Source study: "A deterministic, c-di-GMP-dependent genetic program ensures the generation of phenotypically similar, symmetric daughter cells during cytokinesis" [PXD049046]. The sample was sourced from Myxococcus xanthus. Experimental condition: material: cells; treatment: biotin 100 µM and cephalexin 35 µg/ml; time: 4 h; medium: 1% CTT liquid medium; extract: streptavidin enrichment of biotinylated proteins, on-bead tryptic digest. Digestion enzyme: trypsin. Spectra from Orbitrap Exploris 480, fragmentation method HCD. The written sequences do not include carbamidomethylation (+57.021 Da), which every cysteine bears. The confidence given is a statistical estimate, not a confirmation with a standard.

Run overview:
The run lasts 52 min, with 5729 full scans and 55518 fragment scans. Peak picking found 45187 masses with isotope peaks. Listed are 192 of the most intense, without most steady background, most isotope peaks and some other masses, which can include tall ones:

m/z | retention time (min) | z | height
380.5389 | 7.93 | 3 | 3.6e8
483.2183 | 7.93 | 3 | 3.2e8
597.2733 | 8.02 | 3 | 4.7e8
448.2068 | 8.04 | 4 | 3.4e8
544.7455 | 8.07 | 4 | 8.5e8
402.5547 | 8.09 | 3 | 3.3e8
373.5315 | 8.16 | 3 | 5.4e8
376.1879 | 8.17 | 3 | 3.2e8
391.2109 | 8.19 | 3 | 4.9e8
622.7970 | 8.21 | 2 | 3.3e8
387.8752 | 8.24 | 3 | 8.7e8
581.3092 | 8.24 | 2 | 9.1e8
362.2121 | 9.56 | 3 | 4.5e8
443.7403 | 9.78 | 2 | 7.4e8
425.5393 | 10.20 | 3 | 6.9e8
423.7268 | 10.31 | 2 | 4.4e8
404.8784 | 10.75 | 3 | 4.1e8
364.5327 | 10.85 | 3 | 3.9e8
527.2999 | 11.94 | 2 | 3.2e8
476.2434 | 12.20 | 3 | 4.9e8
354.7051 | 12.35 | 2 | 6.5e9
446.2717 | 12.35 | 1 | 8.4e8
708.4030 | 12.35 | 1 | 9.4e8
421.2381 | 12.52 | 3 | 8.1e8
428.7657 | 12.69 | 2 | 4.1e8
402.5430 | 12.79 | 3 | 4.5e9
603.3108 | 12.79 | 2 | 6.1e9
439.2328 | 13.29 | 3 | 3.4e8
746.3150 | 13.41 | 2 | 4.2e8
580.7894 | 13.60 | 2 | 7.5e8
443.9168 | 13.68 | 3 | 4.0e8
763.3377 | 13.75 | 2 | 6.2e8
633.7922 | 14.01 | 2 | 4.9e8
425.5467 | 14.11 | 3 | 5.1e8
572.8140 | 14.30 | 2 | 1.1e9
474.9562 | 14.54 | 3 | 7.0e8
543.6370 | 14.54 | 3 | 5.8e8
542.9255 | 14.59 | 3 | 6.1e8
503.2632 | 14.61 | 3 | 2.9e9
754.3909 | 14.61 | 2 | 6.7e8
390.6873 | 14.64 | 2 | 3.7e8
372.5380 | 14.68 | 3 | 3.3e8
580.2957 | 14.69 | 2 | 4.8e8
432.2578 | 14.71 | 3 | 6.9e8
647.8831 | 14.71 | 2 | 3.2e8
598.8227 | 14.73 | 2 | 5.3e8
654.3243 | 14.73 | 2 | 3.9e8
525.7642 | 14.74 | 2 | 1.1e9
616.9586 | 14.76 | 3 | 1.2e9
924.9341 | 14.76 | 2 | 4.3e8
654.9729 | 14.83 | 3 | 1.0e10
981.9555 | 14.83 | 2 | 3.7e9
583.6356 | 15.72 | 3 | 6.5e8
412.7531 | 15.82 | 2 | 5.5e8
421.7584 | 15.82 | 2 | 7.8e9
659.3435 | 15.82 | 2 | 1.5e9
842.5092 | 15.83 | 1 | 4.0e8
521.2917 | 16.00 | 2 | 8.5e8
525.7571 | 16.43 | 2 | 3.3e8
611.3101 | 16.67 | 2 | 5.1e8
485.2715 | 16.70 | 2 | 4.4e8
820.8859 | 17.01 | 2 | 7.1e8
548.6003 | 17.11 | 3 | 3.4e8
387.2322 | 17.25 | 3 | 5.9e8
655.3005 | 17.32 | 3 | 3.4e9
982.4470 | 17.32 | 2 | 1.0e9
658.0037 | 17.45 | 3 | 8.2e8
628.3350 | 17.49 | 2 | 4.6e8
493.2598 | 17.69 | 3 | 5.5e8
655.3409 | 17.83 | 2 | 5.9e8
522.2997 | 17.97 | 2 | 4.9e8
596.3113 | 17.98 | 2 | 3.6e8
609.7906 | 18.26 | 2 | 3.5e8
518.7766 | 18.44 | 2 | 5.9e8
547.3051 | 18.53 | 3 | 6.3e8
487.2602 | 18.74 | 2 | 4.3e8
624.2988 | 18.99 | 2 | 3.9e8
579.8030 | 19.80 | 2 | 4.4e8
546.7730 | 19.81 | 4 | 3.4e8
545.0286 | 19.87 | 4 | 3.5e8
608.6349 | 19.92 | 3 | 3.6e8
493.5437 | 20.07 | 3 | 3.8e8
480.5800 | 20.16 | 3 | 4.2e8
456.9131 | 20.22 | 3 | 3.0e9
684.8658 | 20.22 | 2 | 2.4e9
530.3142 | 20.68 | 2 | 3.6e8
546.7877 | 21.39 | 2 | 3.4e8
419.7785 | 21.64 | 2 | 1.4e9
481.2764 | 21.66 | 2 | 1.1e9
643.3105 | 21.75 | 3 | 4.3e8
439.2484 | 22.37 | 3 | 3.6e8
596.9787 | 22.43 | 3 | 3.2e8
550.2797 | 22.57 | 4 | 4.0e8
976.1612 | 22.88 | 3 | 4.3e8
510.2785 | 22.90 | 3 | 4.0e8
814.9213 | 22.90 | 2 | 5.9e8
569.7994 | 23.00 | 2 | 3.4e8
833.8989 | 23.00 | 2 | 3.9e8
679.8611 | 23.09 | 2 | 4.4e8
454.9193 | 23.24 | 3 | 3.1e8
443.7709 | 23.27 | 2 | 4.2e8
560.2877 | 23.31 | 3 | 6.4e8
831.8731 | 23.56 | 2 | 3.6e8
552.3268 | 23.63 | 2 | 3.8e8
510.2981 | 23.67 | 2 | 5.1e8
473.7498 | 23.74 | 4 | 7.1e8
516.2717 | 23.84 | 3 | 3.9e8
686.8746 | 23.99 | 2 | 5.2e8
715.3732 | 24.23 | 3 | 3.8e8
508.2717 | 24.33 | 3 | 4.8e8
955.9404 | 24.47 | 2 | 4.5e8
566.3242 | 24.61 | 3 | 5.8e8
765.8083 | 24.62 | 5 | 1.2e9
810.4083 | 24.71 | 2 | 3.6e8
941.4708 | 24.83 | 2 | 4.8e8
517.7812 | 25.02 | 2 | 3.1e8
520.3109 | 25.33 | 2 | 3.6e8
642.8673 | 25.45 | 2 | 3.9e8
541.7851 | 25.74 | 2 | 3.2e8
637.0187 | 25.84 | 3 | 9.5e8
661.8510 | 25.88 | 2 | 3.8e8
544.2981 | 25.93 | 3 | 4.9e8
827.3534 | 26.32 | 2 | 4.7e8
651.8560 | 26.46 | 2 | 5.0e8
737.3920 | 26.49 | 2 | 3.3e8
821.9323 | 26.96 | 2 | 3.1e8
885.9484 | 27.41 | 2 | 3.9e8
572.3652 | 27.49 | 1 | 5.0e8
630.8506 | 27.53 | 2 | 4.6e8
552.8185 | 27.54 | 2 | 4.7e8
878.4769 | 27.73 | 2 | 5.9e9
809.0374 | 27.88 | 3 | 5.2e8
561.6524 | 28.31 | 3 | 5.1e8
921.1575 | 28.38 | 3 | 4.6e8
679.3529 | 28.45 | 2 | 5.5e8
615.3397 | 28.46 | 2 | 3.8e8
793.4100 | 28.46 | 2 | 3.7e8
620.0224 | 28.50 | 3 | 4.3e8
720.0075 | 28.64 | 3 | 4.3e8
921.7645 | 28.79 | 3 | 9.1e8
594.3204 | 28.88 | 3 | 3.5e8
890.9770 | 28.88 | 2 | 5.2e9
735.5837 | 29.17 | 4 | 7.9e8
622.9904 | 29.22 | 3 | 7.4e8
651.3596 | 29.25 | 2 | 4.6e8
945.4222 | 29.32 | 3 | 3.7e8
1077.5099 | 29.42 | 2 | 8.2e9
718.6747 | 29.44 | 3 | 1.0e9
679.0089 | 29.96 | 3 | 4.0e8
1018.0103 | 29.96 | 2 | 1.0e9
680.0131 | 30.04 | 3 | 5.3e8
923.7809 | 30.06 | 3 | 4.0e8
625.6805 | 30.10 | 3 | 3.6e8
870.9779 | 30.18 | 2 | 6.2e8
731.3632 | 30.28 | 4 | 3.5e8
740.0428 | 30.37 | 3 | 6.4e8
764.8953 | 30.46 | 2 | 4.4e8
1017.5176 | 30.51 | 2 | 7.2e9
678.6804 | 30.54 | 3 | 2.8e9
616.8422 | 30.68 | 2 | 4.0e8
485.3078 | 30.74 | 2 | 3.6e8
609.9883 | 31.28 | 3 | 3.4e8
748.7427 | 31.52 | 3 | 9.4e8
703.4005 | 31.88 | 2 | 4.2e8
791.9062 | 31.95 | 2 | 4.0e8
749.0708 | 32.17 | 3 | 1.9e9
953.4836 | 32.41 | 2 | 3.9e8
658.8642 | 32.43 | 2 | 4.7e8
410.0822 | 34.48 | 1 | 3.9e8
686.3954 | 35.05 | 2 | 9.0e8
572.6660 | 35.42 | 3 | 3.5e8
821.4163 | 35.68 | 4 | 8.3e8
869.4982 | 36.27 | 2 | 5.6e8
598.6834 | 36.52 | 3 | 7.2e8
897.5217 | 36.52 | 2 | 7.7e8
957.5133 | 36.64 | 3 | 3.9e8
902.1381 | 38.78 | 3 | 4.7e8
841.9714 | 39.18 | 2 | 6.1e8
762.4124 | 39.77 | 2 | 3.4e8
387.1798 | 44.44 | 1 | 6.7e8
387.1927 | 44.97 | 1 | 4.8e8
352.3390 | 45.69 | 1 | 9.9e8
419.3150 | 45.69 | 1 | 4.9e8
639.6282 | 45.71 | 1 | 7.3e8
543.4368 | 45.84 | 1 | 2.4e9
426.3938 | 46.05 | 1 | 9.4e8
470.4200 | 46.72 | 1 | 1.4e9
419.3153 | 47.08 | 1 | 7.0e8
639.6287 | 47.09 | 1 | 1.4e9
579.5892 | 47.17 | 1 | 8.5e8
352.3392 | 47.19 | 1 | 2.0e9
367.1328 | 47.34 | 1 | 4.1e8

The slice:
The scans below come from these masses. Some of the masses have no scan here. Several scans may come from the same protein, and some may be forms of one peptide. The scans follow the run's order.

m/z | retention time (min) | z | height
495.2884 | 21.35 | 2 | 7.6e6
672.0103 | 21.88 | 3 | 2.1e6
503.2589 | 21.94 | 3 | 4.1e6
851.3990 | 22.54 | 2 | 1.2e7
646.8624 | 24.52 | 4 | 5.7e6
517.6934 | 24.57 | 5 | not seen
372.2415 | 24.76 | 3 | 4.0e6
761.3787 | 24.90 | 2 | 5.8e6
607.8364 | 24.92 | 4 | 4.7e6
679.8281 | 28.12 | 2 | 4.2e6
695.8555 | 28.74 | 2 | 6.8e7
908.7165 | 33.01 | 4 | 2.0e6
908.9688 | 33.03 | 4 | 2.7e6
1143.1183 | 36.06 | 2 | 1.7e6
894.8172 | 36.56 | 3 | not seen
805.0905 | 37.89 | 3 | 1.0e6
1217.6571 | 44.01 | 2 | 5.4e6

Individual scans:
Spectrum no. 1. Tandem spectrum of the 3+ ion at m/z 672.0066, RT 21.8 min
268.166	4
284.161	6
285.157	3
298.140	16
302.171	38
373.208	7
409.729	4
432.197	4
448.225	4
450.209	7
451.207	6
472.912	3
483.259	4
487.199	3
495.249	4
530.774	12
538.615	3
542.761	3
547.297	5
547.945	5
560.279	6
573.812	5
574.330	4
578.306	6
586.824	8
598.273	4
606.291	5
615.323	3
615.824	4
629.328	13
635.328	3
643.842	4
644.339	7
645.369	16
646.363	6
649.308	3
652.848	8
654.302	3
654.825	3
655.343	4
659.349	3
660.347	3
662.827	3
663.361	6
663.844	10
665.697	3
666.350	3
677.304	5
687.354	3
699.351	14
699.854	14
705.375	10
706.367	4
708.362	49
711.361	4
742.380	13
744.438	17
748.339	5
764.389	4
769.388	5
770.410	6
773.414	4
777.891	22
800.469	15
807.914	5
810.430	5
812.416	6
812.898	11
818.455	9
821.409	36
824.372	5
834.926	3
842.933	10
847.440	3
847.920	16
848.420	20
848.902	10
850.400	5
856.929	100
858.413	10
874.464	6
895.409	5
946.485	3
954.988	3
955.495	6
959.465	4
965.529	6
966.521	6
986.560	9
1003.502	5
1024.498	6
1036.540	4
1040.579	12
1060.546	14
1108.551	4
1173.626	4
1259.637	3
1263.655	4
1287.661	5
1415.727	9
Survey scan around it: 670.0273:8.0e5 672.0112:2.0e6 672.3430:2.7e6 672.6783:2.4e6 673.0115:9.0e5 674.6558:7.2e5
Peak labels: 302.171 [y3], 373.208 [y4], 655.343 [y12^2], 450.209 [b5], 606.291 [b7], 705.375 [b8], 818.455 [b9], 409.729 [b9^2], 965.529 [b10], 483.259 [b10^2], 1036.540 [b11], 1287.661 [b13], 644.339 [b13^2], 1415.727 [b14], 708.362 [b14^2], 821.409 [b16^2], 856.929 [b17^2], 954.988 [b19^2], 284.161 [y3-18], 842.933 [y16-17^2], 432.197 [b5-18], 687.354 [b8-18], 635.328 [b13-18^2], 699.351 [b14-18^2], 699.854 [b14-17^2], 812.416 [b16-18^2], 812.898 [b16-17^2], 847.920 [b17-18^2], 848.420 [b17-17^2], 946.485 [b19-17^2], 578.306 [a7], 268.166 [int APV], 298.140 [int PEA], 451.207 [int ANHQ], 547.297 [int PGHGVV], 955.495 [b19^2 isotope]
Best candidate: ASPGHGVVLFANHQPEAPVS
Assignment confidence: confident
Protein: Uncharacterized protein (MXAN_0377, Q1DFC2)

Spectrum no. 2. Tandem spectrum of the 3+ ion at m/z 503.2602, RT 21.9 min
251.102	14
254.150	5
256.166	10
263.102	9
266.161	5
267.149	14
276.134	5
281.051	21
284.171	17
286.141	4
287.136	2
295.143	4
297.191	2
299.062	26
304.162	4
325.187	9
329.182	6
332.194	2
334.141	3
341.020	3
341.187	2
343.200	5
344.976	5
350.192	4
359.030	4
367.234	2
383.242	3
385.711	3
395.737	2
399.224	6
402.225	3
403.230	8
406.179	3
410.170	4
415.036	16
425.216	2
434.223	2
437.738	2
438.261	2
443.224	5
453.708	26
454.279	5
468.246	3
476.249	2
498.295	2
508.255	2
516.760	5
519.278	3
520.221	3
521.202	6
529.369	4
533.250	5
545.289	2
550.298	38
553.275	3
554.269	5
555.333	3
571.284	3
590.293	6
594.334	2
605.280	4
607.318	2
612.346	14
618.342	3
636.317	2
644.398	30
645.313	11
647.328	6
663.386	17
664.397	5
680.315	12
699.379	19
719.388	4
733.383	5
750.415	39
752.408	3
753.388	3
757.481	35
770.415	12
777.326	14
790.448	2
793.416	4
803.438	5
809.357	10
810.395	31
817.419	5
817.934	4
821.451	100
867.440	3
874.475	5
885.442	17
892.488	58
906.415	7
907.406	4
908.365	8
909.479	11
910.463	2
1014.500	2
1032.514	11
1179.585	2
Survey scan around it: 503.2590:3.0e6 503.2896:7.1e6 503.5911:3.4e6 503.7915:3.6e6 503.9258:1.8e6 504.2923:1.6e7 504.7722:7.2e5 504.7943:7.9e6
Peak labels: 284.171 [y2], 383.242 [y3], 454.279 [y4], 612.346 [y6], 699.379 [y7], 350.192 [y7^2], 770.415 [y8], 385.711 [y8^2], 885.442 [y9], 443.224 [y9^2], 1032.514 [y10], 516.760 [y10^2], 1179.585 [y11], 590.293 [y11^2], 329.182 [b3], 476.249 [b4], 266.161 [y2-18], 267.149 [y2-17], 594.334 [y6-18], 341.187 [y7-18^2], 752.408 [y8-18], 753.388 [y8-17], 867.440 [y9-18], 434.223 [y9-18^2], 1014.500 [y10-18], 645.313 [y12-18^2]
Best candidate: SLQFFDASGTAVHK
Assignment confidence: fairly confident
Protein: Hemin transport protein HemS (hemS, Q1DCP8)
Apparently also in the isolation window: IAASIFVER (2+, m/z 503.29): 256.166 [b3], 304.162 [y2], 343.200 [b4], 403.230 [y3], 550.298 [y4], 663.386 [y5], 750.415 [y6], 821.451 [y7], 892.488 [y8]

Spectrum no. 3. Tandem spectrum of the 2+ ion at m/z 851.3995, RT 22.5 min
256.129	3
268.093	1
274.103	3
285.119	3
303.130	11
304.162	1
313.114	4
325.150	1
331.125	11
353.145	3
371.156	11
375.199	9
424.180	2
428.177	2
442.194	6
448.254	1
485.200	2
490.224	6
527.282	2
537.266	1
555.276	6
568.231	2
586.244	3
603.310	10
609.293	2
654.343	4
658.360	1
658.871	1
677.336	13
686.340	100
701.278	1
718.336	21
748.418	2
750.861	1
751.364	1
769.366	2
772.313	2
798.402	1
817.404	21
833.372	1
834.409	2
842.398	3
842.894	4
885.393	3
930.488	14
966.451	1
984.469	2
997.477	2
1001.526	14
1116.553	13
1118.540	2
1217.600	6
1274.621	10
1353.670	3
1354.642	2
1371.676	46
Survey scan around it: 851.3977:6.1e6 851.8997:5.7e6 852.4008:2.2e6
Peak labels: 304.162 [y2], 375.199 [y3], 490.224 [y4], 603.310 [y5], 718.336 [y6], 817.404 [y7], 930.488 [y8], 1001.526 [y9], 1116.553 [y10], 1217.600 [y11], 1274.621 [y12], 1371.676 [y13], 686.340 [y13^2], 750.861 [y14^2], 331.125 [b4], 428.177 [b5], 485.200 [b6], 586.244 [b7], 701.278 [b8], 772.313 [b9], 885.393 [b10], 984.469 [b11], 1353.670 [y13-18], 1354.642 [y13-17], 677.336 [y13-18^2], 313.114 [b4-18], 568.231 [b7-18], 966.451 [b11-18], 303.130 [a4], 842.398 [precursor-18^2], 842.894 [precursor-17^2], 256.129 [int PGT], 274.103 [int SGE], 371.156 [int SGEP], 442.194 [int PGTDA], 555.276 [int PGTDAL], 751.364 [y14^2 isotope]
Best candidate: GSGEPGTDALVDLDAER
Assignment confidence: confident
Protein: Uncharacterized protein (MXAN_0377, Q1DFC2)

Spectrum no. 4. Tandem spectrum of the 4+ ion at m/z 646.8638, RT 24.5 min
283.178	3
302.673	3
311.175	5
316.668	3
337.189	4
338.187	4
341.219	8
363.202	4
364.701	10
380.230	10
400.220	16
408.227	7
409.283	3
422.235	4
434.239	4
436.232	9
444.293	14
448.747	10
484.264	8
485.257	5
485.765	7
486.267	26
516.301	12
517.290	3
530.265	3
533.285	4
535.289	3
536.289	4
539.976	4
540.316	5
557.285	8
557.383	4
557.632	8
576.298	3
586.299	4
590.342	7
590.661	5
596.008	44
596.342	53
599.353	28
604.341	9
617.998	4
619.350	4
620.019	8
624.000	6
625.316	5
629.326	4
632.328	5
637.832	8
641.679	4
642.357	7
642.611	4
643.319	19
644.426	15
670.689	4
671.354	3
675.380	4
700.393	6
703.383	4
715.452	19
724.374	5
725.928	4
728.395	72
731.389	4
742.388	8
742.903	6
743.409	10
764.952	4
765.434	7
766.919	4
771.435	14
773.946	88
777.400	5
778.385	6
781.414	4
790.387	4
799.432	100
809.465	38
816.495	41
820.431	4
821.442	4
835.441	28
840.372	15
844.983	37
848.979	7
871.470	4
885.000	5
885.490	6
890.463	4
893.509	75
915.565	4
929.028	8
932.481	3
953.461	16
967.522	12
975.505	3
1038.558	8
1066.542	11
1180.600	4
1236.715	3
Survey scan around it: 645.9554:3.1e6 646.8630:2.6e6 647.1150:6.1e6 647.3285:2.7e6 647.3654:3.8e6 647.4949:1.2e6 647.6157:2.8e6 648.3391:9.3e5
Peak labels: 444.293 [y4], 557.383 [y5], 715.452 [y7], 816.495 [y8], 915.565 [y9], 1236.715 [y12], 773.946 [y15^2], 516.301 [y15^3], 809.465 [y16^2], 539.976 [y16^3], 844.983 [y17^2], 893.509 [y18^2], 596.008 [y18^3], 929.028 [y19^2], 700.393 [y21^3], 486.267 [b4], 599.353 [b5], 728.395 [b6], 364.701 [b6^2], 799.432 [b7], 400.220 [b7^2], 448.747 [b8^2], 967.522 [b9], 484.264 [b9^2], 1038.558 [b10], 766.919 [b15^2], 835.441 [b16^2], 624.000 [b18^3], 765.434 [y15-17^2], 885.000 [y18-17^2], 781.414 [b7-18], 771.435 [a7], 642.357 [precursor-18^4], 642.611 [precursor-17^4], 337.189 [int PAAP], 632.328 [int PGRPSH], 540.316 [y16^3 isotope], 596.342 [y18^3 isotope]
Best candidate: RTLDLEAPAAPGRPSHVTASIGLVR
Assignment confidence: confident
Protein: Uncharacterized protein (MXAN_0377, Q1DFC2)

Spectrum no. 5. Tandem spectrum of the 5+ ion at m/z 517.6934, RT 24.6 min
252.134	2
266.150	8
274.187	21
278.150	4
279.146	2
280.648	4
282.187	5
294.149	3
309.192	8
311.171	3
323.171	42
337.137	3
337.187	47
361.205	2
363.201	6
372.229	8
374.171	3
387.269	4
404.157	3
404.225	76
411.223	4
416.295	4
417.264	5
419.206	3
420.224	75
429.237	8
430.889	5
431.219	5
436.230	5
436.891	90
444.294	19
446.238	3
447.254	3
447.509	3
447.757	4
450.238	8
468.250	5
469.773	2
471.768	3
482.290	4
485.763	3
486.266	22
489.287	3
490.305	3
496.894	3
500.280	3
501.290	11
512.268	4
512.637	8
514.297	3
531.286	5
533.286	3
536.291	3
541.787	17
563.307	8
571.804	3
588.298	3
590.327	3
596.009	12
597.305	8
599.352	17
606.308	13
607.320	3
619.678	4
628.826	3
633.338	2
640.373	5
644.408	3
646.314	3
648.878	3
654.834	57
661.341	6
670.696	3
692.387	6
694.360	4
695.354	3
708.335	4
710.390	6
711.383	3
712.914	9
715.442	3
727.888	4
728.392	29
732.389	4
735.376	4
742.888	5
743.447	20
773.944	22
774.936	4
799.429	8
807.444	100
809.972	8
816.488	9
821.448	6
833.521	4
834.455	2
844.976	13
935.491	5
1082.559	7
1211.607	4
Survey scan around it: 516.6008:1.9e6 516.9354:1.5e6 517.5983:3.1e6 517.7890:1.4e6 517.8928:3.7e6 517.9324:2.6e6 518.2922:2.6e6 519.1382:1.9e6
The same neutral mass as scan 4, in a different charge state and at about the same time. The peaks in common include scan 4's b6, b7, y4, y7, y8, y15^2, y17^2 and y18^3.
Peak labels: 274.187 [y2], 387.269 [y3], 444.294 [y4], 644.408 [y6], 715.442 [y7], 816.488 [y8], 773.944 [y15^2], 844.976 [y17^2], 596.009 [y18^3], 619.678 [y19^3], 486.266 [b4], 599.352 [b5], 728.392 [b6], 799.429 [b7], 590.327 [b17^3], 935.491 [b18^2], 468.250 [b4-18], 710.390 [b6-18], 588.298 [b12-17^2], 514.297 [precursor-17^5]
Best candidate: RTLDLEAPAAPGRPSHVTASIGLVR
Assignment confidence: confident
Protein: Uncharacterized protein (MXAN_0377, Q1DFC2)

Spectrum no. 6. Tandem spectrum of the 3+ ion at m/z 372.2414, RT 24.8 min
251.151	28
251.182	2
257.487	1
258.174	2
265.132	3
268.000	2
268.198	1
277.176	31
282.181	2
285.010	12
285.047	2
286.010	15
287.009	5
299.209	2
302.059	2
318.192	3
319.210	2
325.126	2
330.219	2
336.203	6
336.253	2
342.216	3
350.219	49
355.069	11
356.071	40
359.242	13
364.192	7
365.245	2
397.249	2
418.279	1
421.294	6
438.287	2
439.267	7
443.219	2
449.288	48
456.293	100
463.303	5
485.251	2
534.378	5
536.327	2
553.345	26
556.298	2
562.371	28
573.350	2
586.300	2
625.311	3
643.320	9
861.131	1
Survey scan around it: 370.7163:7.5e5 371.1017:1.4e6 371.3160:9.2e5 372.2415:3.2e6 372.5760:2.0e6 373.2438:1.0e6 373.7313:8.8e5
Peak labels: 359.242 [y3], 456.293 [y4], 553.345 [y5], 277.176 [y5^2], 251.151 [b2], 350.219 [b3], 449.288 [b4], 562.371 [b5], 330.219 [b6^2], 342.216 [y3-17], 439.267 [y4-17], 421.294 [a4], 534.378 [a5], 282.181 [int PIA], 336.203 [int HVV]
Best candidate: IHVVIPPIAR
Assignment confidence: confident
Protein: Type II secretion protein (BHS09_03835, A0AAE6FW54)

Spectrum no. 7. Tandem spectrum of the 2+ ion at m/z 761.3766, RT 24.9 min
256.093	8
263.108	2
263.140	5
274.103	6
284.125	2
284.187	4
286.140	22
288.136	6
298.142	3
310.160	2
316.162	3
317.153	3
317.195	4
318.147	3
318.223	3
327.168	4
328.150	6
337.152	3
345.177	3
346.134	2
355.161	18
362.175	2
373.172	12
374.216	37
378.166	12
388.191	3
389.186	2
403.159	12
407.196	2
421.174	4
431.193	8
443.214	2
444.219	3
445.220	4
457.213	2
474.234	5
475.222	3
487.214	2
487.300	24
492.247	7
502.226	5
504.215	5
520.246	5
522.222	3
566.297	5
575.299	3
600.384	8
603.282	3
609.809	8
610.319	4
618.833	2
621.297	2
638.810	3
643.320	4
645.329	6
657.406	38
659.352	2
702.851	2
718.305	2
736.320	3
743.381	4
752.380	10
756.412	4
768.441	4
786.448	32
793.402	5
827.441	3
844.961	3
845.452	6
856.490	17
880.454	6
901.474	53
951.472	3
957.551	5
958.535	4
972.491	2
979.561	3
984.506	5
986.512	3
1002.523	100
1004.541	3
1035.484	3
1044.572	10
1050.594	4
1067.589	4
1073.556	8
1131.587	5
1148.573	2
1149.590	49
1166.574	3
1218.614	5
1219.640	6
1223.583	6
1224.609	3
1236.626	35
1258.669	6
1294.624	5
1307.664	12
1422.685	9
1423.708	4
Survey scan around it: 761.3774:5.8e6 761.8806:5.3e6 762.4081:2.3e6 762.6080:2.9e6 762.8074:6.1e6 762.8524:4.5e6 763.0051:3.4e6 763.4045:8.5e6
Peak labels: 317.195 [y3], 374.216 [y4], 487.300 [y5], 600.384 [y6], 657.406 [y7], 786.448 [y8], 901.474 [y9], 1002.523 [y10], 1149.590 [y11], 575.299 [y11^2], 1236.626 [y12], 1307.664 [y13], 1422.685 [y14], 286.140 [b3], 373.172 [b4], 520.246 [b5], 621.297 [b6], 736.320 [b7], 768.441 [y8-18], 984.506 [y10-18], 1131.587 [y11-18], 566.297 [y11-18^2], 1218.614 [y12-18], 609.809 [y12-18^2], 645.329 [y13-18^2], 702.851 [y14-18^2], 355.161 [b4-18], 502.226 [b5-18], 603.282 [b6-18], 718.305 [b7-18], 345.177 [a4], 492.247 [a5], 752.380 [precursor-18^2], 256.093 [int DAS-18], 274.103 [int DAS], 407.196 [int ASFT], 421.174 [int DASF]
Best candidate: VDASFTDEGLLGAAR
Assignment confidence: fairly confident
Protein: Type II secretion protein (BHS09_03835, A0AAE6FW54)

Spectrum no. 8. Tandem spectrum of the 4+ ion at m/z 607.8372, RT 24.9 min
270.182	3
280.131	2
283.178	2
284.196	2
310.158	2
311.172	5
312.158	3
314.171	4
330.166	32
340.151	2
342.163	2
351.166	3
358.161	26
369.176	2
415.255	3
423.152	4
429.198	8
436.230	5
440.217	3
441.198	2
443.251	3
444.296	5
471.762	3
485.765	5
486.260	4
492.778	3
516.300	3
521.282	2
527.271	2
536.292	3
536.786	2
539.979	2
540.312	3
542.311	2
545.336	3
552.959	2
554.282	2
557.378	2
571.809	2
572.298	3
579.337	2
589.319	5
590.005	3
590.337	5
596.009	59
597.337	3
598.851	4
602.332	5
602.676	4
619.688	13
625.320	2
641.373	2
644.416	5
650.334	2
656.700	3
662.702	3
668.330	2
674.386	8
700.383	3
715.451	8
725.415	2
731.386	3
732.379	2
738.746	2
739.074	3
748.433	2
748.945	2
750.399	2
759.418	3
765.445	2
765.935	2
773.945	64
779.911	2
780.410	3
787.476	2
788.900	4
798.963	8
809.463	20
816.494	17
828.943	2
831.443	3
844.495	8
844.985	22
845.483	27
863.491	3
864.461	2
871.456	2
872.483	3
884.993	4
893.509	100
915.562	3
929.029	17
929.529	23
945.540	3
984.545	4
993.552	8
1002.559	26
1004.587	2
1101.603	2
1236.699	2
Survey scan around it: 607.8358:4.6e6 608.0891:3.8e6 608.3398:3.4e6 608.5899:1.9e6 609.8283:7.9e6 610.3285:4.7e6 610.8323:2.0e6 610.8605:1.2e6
Compared with scan 4, this peptide measures about 156.11 Da lighter. The peaks in common include scan 4's y15^2, y15^3, y16^2, y16^3, y17^2, y18^2, y18^3 and y19^2. Moved by the same mass: that scan's b4 to 330.166 (b3 here), b5 to 443.251 (b4 here), b6 to 572.298 (b5 here).
Peak labels: 444.296 [y4], 557.378 [y5], 644.416 [y6], 715.451 [y7], 816.494 [y8], 915.562 [y9], 1236.699 [y12], 725.415 [y14^2], 773.945 [y15^2], 516.300 [y15^3], 809.463 [y16^2], 539.979 [y16^3], 844.985 [y17^2], 893.509 [y18^2], 596.009 [y18^3], 929.029 [y19^2], 619.688 [y19^3], 993.552 [y20^2], 662.702 [y20^3], 738.746 [y22^3], 330.166 [b3], 443.251 [b4], 572.298 [b5], 884.993 [y18-17^2], 984.545 [y20-18^2], 312.158 [b3-18], 554.282 [b5-18], 625.320 [b6-18], 415.255 [a4], 270.182 [int GLV], 284.196 [int IGL], 311.172 [int APAA], 314.171 [int LEA], 340.151 [int DLE-18], 358.161 [int DLE], 369.176 [int EAPA], 429.198 [int DLEA], 540.312 [y16^3 isotope], 739.074 [y22^3 isotope], 845.483 [y17^2 isotope], 929.529 [y19^2 isotope]
Best candidate: TLDLEAPAAPGRPSHVTASIGLVR
Assignment confidence: confident
Protein: Uncharacterized protein (MXAN_0377, Q1DFC2)

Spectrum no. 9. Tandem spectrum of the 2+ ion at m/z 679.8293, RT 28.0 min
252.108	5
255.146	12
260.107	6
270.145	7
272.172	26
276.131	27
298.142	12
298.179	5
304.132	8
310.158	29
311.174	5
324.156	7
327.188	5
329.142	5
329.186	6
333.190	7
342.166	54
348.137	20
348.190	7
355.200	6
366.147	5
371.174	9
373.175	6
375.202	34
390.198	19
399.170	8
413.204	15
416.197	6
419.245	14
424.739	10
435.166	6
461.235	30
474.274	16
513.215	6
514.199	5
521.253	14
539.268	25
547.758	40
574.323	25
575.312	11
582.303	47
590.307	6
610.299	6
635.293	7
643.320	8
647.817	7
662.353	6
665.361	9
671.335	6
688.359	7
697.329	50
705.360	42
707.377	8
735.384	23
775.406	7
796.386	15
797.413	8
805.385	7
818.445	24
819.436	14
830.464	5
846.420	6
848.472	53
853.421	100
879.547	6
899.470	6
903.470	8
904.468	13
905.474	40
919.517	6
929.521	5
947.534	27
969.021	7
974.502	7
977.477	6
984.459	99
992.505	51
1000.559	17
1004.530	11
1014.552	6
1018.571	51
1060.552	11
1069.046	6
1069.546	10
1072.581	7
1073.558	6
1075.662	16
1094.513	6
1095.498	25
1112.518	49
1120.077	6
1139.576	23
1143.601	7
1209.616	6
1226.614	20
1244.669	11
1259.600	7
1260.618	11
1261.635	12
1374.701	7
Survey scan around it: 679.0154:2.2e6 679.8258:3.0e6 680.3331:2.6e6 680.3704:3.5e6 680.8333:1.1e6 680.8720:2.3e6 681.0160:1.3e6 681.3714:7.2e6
Peak labels: 272.172 [y2], 419.245 [y3], 582.303 [y4], 697.329 [y5], 853.421 [y7], 984.459 [y8], 1112.518 [y9], 1259.600 [y10], 375.202 [b3], 255.146 [y2-17], 1094.513 [y9-18], 1095.498 [y9-17], 547.758 [y9-18^2], 416.197 [int QMGV]
Best candidate: VFQMGVDYFPR
Assignment confidence: confident
Protein: Glycosyl transferase family 2 (BHS09_26975, A0AAE6G449)
Apparently also in the isolation window: MSFSSLMLANEK (2+, m/z 679.33): 366.147 [b3], 390.198 [y3], 461.235 [y4], 574.323 [y5], 705.360 [y6], 818.445 [y7], 905.474 [y8], 992.505 [y9], 1139.576 [y10], 1226.614 [y11]

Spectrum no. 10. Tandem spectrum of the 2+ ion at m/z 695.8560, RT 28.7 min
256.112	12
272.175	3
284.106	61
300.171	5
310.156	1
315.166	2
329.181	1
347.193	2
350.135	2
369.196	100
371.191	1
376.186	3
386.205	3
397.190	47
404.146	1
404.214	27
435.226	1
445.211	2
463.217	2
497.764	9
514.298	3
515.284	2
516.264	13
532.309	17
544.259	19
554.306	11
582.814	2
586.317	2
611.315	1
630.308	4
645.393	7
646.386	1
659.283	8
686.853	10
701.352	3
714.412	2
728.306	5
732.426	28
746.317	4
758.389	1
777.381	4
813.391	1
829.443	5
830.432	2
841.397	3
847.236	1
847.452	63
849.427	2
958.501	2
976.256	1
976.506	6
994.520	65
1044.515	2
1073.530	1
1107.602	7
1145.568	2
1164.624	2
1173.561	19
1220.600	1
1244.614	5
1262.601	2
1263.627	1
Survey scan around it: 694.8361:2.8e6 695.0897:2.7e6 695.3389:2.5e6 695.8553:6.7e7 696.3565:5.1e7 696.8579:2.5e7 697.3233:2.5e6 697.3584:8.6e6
Peak labels: no ion series assigned
Best candidate: no peptide assigned

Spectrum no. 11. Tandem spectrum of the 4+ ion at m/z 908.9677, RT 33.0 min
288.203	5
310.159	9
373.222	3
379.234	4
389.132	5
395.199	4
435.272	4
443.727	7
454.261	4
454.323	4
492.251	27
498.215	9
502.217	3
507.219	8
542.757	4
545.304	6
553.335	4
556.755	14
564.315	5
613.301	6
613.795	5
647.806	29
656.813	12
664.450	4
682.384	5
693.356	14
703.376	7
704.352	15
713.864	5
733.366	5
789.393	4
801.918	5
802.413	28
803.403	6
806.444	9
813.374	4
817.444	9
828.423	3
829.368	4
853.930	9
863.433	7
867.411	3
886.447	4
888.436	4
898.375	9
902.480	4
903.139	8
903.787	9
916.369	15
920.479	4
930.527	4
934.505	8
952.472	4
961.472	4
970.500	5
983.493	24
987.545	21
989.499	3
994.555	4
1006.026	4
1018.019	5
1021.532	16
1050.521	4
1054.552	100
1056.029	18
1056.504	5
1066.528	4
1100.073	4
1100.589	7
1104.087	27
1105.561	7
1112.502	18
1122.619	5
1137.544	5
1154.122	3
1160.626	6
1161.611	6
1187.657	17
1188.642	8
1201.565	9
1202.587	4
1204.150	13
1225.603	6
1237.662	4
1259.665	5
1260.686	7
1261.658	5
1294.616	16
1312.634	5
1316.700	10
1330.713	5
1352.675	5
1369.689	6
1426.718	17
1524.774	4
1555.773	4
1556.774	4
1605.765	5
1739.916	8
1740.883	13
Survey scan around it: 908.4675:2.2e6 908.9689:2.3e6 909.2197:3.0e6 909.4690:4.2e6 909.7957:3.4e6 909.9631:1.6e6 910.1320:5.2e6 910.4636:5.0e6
Peak labels: 288.203 [y2], 545.304 [y5], 989.499 [y9], 1201.565 [y11], 1426.718 [y13], 713.864 [y13^2], 1555.773 [y14], 863.433 [y16^2], 970.500 [y18^2], 1006.026 [y19^2], 1054.552 [y20^2], 703.376 [y20^3], 1104.087 [y21^2], 1160.626 [y22^2], 1204.150 [y23^2], 1260.686 [y24^2], 916.369 [b8], 507.219 [b9^2], 1112.502 [b10], 556.755 [b10^2], 1225.603 [b11], 613.301 [b11^2], 1312.634 [b12], 656.813 [b12^2], 1524.774 [b14], 898.375 [b8-18], 498.215 [b9-18^2], 1294.616 [b12-18], 647.806 [b12-18^2], 704.352 [b13-18^2], 802.413 [b15-18^2], 888.436 [b17-18^2], 553.335 [int PATLAV], 1556.774 [y14 isotope]
Best candidate: EFTHADQSPVLSIVPATLAVEPKPDSEIDAEGLR as its M+1 isotope
Assignment confidence: fairly confident
Protein: Hemin transport protein HemS (hemS, Q1DCP8)

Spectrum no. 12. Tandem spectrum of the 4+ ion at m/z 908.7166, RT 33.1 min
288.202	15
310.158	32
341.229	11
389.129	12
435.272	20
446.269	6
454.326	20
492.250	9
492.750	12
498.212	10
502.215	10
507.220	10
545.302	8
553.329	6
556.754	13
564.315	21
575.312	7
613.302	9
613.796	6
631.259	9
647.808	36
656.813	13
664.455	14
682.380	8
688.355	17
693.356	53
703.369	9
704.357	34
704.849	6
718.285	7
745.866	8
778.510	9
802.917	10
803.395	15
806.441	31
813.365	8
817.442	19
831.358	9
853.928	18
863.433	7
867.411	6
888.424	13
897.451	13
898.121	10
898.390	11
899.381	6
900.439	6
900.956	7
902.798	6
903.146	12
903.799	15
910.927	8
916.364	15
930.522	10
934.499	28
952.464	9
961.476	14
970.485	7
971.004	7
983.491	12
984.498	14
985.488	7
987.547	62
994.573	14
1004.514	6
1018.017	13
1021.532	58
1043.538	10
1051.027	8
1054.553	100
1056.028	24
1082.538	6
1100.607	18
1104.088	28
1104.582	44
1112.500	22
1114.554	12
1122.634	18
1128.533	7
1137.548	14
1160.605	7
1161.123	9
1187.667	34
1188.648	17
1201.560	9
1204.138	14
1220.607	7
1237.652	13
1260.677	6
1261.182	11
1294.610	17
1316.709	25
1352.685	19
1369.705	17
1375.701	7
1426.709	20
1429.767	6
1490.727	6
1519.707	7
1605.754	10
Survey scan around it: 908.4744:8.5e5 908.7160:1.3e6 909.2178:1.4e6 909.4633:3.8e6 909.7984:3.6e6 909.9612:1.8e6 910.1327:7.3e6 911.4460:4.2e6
Peak labels: 288.202 [y2], 545.302 [y5], 1201.560 [y11], 1426.709 [y13], 863.433 [y16^2], 970.485 [y18^2], 1054.553 [y20^2], 703.369 [y20^3], 1104.088 [y21^2], 1160.605 [y22^2], 1204.138 [y23^2], 1260.677 [y24^2], 916.364 [b8], 507.220 [b9^2], 1112.500 [b10], 556.754 [b10^2], 613.302 [b11^2], 656.813 [b12^2], 897.451 [b17^2], 498.212 [b9-18^2], 1294.610 [b12-18], 647.808 [b12-18^2], 704.357 [b13-18^2], 704.849 [b13-17^2], 802.917 [b15-17^2], 553.329 [int PATLAV], 1104.582 [y21^2 isotope], 1261.182 [y24^2 isotope]
Best candidate: EFTHADQSPVLSIVPATLAVEPKPDSEIDAEGLR
Assignment confidence: fairly confident
Protein: Hemin transport protein HemS (hemS, Q1DCP8)

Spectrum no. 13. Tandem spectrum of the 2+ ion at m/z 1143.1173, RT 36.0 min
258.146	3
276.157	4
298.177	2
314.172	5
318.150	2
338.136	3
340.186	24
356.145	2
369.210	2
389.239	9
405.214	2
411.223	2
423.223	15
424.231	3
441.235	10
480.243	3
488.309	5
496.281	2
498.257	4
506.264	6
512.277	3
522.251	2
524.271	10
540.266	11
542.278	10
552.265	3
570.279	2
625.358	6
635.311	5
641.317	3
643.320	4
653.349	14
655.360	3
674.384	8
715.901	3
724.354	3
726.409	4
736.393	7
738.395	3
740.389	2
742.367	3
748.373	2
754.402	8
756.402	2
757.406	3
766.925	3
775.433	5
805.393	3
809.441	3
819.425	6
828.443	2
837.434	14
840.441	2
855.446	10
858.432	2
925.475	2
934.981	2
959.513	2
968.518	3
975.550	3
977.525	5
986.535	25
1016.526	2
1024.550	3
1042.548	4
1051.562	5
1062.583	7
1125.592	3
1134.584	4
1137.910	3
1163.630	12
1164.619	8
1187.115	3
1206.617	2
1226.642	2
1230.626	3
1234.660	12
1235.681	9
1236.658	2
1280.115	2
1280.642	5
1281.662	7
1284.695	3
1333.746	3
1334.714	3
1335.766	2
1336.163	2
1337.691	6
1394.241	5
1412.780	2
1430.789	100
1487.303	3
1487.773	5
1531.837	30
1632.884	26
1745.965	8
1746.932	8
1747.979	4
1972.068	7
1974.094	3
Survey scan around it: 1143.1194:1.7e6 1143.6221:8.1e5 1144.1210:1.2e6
Peak labels: 276.157 [y2], 389.239 [y3], 488.309 [y4], 674.384 [y5], 775.433 [y6], 975.550 [y8], 1062.583 [y9], 1163.630 [y10], 1234.660 [y11], 1333.746 [y12], 1430.789 [y13], 715.901 [y13^2], 1531.837 [y14], 1632.884 [y15], 1745.965 [y16], 1972.068 [y18], 986.535 [y18^2], 314.172 [b3], 411.223 [b4], 540.266 [b5], 653.349 [b6], 754.402 [b7], 855.446 [b8], 1051.562 [b10], 258.146 [y2-18], 1412.780 [y13-18], 977.525 [y18-18^2], 1042.548 [y19-17^2], 522.251 [b5-18], 736.393 [b7-18], 837.434 [b8-18], 625.358 [a6], 298.177 [int TPV], 338.136 [int EPE-18], 340.186 [int PEL], 356.145 [int EPE], 369.210 [int TPVA], 441.235 [int PELT], 542.278 [int PELTT]
Best candidate: LAEPELTTPVATSSLTWVLEK
Assignment confidence: confident
Protein: Hemin transport protein HemS (hemS, Q1DCP8)

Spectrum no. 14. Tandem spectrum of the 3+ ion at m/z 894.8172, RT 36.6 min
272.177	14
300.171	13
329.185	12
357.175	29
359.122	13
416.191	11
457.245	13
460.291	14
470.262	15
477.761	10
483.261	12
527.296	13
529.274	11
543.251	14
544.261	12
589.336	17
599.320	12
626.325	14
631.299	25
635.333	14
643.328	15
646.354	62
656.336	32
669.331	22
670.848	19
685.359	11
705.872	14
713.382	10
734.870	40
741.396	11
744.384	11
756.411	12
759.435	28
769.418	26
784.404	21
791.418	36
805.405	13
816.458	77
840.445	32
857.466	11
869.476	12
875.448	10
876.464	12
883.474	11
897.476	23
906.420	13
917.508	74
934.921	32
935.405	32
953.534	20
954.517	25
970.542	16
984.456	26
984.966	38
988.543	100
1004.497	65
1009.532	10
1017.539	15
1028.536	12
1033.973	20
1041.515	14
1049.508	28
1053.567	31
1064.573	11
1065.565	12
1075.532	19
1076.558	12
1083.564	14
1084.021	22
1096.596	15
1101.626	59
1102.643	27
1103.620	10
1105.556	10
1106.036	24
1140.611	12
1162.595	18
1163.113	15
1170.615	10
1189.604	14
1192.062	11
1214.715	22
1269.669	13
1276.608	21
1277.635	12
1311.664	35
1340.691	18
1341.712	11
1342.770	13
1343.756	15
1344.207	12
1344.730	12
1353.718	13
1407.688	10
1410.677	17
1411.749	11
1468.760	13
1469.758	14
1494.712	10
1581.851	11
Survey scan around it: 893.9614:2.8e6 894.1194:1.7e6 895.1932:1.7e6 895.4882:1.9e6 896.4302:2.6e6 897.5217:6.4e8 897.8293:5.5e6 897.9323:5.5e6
Peak labels: 460.291 [y4], 589.336 [y5], 646.354 [y6], 759.435 [y7], 816.458 [y8], 917.508 [y9], 988.543 [y10], 1101.626 [y11], 1214.715 [y12], 1342.770 [y13], 527.296 [b5], 656.336 [b6], 784.404 [b7], 897.476 [b8], 954.517 [b9], 477.761 [b9^2], 1053.567 [b10], 1140.611 [b11], 635.333 [b12^2], 1340.691 [b13], 670.848 [b13^2], 1468.760 [b14], 734.870 [b14^2], 1581.851 [b15], 791.418 [b15^2], 883.474 [b17^2], 970.542 [y10-18], 626.325 [b12-18^2], 1469.758 [b14 isotope]
Best candidate: IRDAAEQLGVSEAQLLATGLGESVVR
Assignment confidence: confident
Protein: Hemin transport protein HemS (hemS, Q1DCP8)
Apparently also in the isolation window: AVSAGAQAIALGDADVVVVGGMESMSNAPYISHTMR (4+, m/z 894.69): 329.185 [b4], 457.245 [b6], 631.299 [y5], 744.384 [y6], 769.418 [b9], 1004.497 [y8], 1075.532 [y9], 1276.608 [y11], 1311.664 [b15]

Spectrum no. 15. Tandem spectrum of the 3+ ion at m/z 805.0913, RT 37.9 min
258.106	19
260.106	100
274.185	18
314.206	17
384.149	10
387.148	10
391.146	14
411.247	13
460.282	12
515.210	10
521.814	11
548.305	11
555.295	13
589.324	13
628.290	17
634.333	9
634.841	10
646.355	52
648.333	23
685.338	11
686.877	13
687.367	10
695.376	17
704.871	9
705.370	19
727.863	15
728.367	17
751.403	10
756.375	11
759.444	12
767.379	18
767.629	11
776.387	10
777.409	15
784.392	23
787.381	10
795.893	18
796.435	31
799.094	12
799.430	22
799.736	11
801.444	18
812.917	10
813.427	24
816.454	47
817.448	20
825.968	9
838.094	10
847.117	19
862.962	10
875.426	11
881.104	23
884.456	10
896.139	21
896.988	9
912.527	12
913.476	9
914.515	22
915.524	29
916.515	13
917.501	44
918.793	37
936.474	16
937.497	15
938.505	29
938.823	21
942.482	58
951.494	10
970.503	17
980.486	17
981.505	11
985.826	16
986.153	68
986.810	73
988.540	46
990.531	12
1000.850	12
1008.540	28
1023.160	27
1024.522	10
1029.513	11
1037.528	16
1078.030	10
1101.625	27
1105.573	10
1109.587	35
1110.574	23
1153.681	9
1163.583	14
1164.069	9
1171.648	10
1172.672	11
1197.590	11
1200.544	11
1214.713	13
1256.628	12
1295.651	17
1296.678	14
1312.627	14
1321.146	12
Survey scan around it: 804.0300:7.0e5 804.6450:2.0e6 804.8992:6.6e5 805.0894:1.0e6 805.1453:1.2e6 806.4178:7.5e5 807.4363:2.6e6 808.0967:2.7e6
Relative to scan 14, the neutral mass is about 269.18 Da lighter. Recurring here: that scan's y5, y6, y7, y8, y9, y10, y11 and y12. Moved by the same mass: that scan's b6 to 387.148 (b4 here), b8 to 628.290 (b6 here), b10 to 784.392 (b8 here).
Peak labels: 274.185 [y2], 460.282 [y4], 589.324 [y5], 646.355 [y6], 759.444 [y7], 816.454 [y8], 917.501 [y9], 988.540 [y10], 1101.625 [y11], 1214.713 [y12], 258.106 [b3], 387.148 [b4], 515.210 [b5], 628.290 [b6], 784.392 [b8], 1312.627 [b13], 1105.573 [y22-17^2], 799.094 [precursor-18^3], 799.430 [precursor-17^3]
Best candidate: DAAEQLGVSEAQLLATGLGESVVR
Assignment confidence: confident
Protein: Hemin transport protein HemS (hemS, Q1DCP8)
Apparently also in the isolation window: SLLWTAELFHHVR (2+, m/z 804.94): 314.206 [b3], 411.247 [y3], 548.305 [y4], 695.376 [y5], 937.497 [y7], 1109.587 [y9], 1295.651 [y10]

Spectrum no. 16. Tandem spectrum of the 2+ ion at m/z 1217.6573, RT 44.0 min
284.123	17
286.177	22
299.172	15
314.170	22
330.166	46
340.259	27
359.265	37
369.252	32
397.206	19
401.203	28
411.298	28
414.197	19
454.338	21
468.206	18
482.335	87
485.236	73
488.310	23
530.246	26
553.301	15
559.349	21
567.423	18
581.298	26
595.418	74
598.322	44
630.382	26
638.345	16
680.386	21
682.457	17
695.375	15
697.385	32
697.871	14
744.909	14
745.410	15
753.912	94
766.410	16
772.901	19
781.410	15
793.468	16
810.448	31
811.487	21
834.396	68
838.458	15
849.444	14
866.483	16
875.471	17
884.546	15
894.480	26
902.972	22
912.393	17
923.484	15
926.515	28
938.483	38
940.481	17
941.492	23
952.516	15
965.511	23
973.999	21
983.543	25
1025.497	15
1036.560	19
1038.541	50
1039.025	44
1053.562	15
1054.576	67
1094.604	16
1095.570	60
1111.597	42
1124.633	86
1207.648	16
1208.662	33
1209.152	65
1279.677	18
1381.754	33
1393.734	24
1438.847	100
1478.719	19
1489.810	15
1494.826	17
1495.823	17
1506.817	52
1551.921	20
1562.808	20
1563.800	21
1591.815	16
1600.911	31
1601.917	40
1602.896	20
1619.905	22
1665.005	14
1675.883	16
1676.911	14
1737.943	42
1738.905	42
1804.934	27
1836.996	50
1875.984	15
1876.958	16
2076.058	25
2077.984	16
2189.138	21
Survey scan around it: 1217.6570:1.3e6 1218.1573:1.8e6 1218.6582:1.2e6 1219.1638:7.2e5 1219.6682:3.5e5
Peak labels: 286.177 [y3], 401.203 [y4], 340.259 [b3], 411.298 [b4], 482.335 [b5], 595.418 [b6], 682.457 [b7], 811.487 [b8], 926.515 [b9], 983.543 [b10], 1054.576 [b11], 1111.597 [b12], 1208.662 [b13], 1279.677 [b14], 1393.734 [b15], 1506.817 [b16], 1619.905 [b17], 793.468 [b8-18], 1036.560 [b11-18], 1489.810 [b16-17], 1601.917 [b17-18], 1602.896 [b17-17], 454.338 [a5], 567.423 [a6], 1209.152 [precursor-17^2], 299.172 [int ANL], 314.170 [int LEA], 330.166 [int LSE], 369.252 [int LLAA]
Best candidate: LLLAALSEDGAGPANLLEATLDVPA
Assignment confidence: confident
Protein: Uncharacterized protein (MXAN_0377, Q1DFC2)

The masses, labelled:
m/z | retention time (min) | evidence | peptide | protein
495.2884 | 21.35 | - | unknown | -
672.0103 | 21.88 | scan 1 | ASPGHGVVLFANHQPEAPVS | Uncharacterized protein (Q1DFC2)
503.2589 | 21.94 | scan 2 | SLQFFDASGTAVHK | hemS
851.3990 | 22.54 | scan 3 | GSGEPGTDALVDLDAER | Uncharacterized protein (Q1DFC2)
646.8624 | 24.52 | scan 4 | RTLDLEAPAAPGRPSHVTASIGLVR | Uncharacterized protein (Q1DFC2)
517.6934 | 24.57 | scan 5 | RTLDLEAPAAPGRPSHVTASIGLVR | Uncharacterized protein (Q1DFC2)
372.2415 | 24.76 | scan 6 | IHVVIPPIAR | Type II secretion protein (A0AAE6FW54)
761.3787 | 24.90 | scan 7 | VDASFTDEGLLGAAR | Type II secretion protein (A0AAE6FW54)
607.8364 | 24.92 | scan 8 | TLDLEAPAAPGRPSHVTASIGLVR | Uncharacterized protein (Q1DFC2)
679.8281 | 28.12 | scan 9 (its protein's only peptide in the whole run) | VFQMGVDYFPR | Glycosyl transferase family 2 (A0AAE6G449) (rests on one peptide)
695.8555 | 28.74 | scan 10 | unknown | -
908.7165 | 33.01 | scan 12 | EFTHADQSPVLSIVPATLAVEPKPDSEIDAEGLR | hemS
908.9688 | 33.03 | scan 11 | EFTHADQSPVLSIVPATLAVEPKPDSEIDAEGLR as its M+1 isotope | hemS
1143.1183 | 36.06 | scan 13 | LAEPELTTPVATSSLTWVLEK | hemS
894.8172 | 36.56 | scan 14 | IRDAAEQLGVSEAQLLATGLGESVVR | hemS
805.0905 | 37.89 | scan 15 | DAAEQLGVSEAQLLATGLGESVVR | hemS
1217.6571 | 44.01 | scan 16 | LLLAALSEDGAGPANLLEATLDVPA | Uncharacterized protein (Q1DFC2)

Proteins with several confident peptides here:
- Scans 1, 3, 4, 5, 8 and 16: 5 peptides of Uncharacterized protein (MXAN_0377, Q1DFC2). These scans cover residues 8-32, 55-74, 165-181 and 280-304 of its 304 residues.
- Scans 2, 11, 12, 13, 14 and 15: 5 peptides of Hemin transport protein HemS (hemS, Q1DCP8). These scans cover residues 32-57, 135-148, 166-199 and 228-248 of its 362 residues.
- Scans 6 and 7: 2 peptides of Type II secretion protein (BHS09_03835, A0AAE6FW54). These scans cover residues 46-60 and 87-96 of its 598 residues.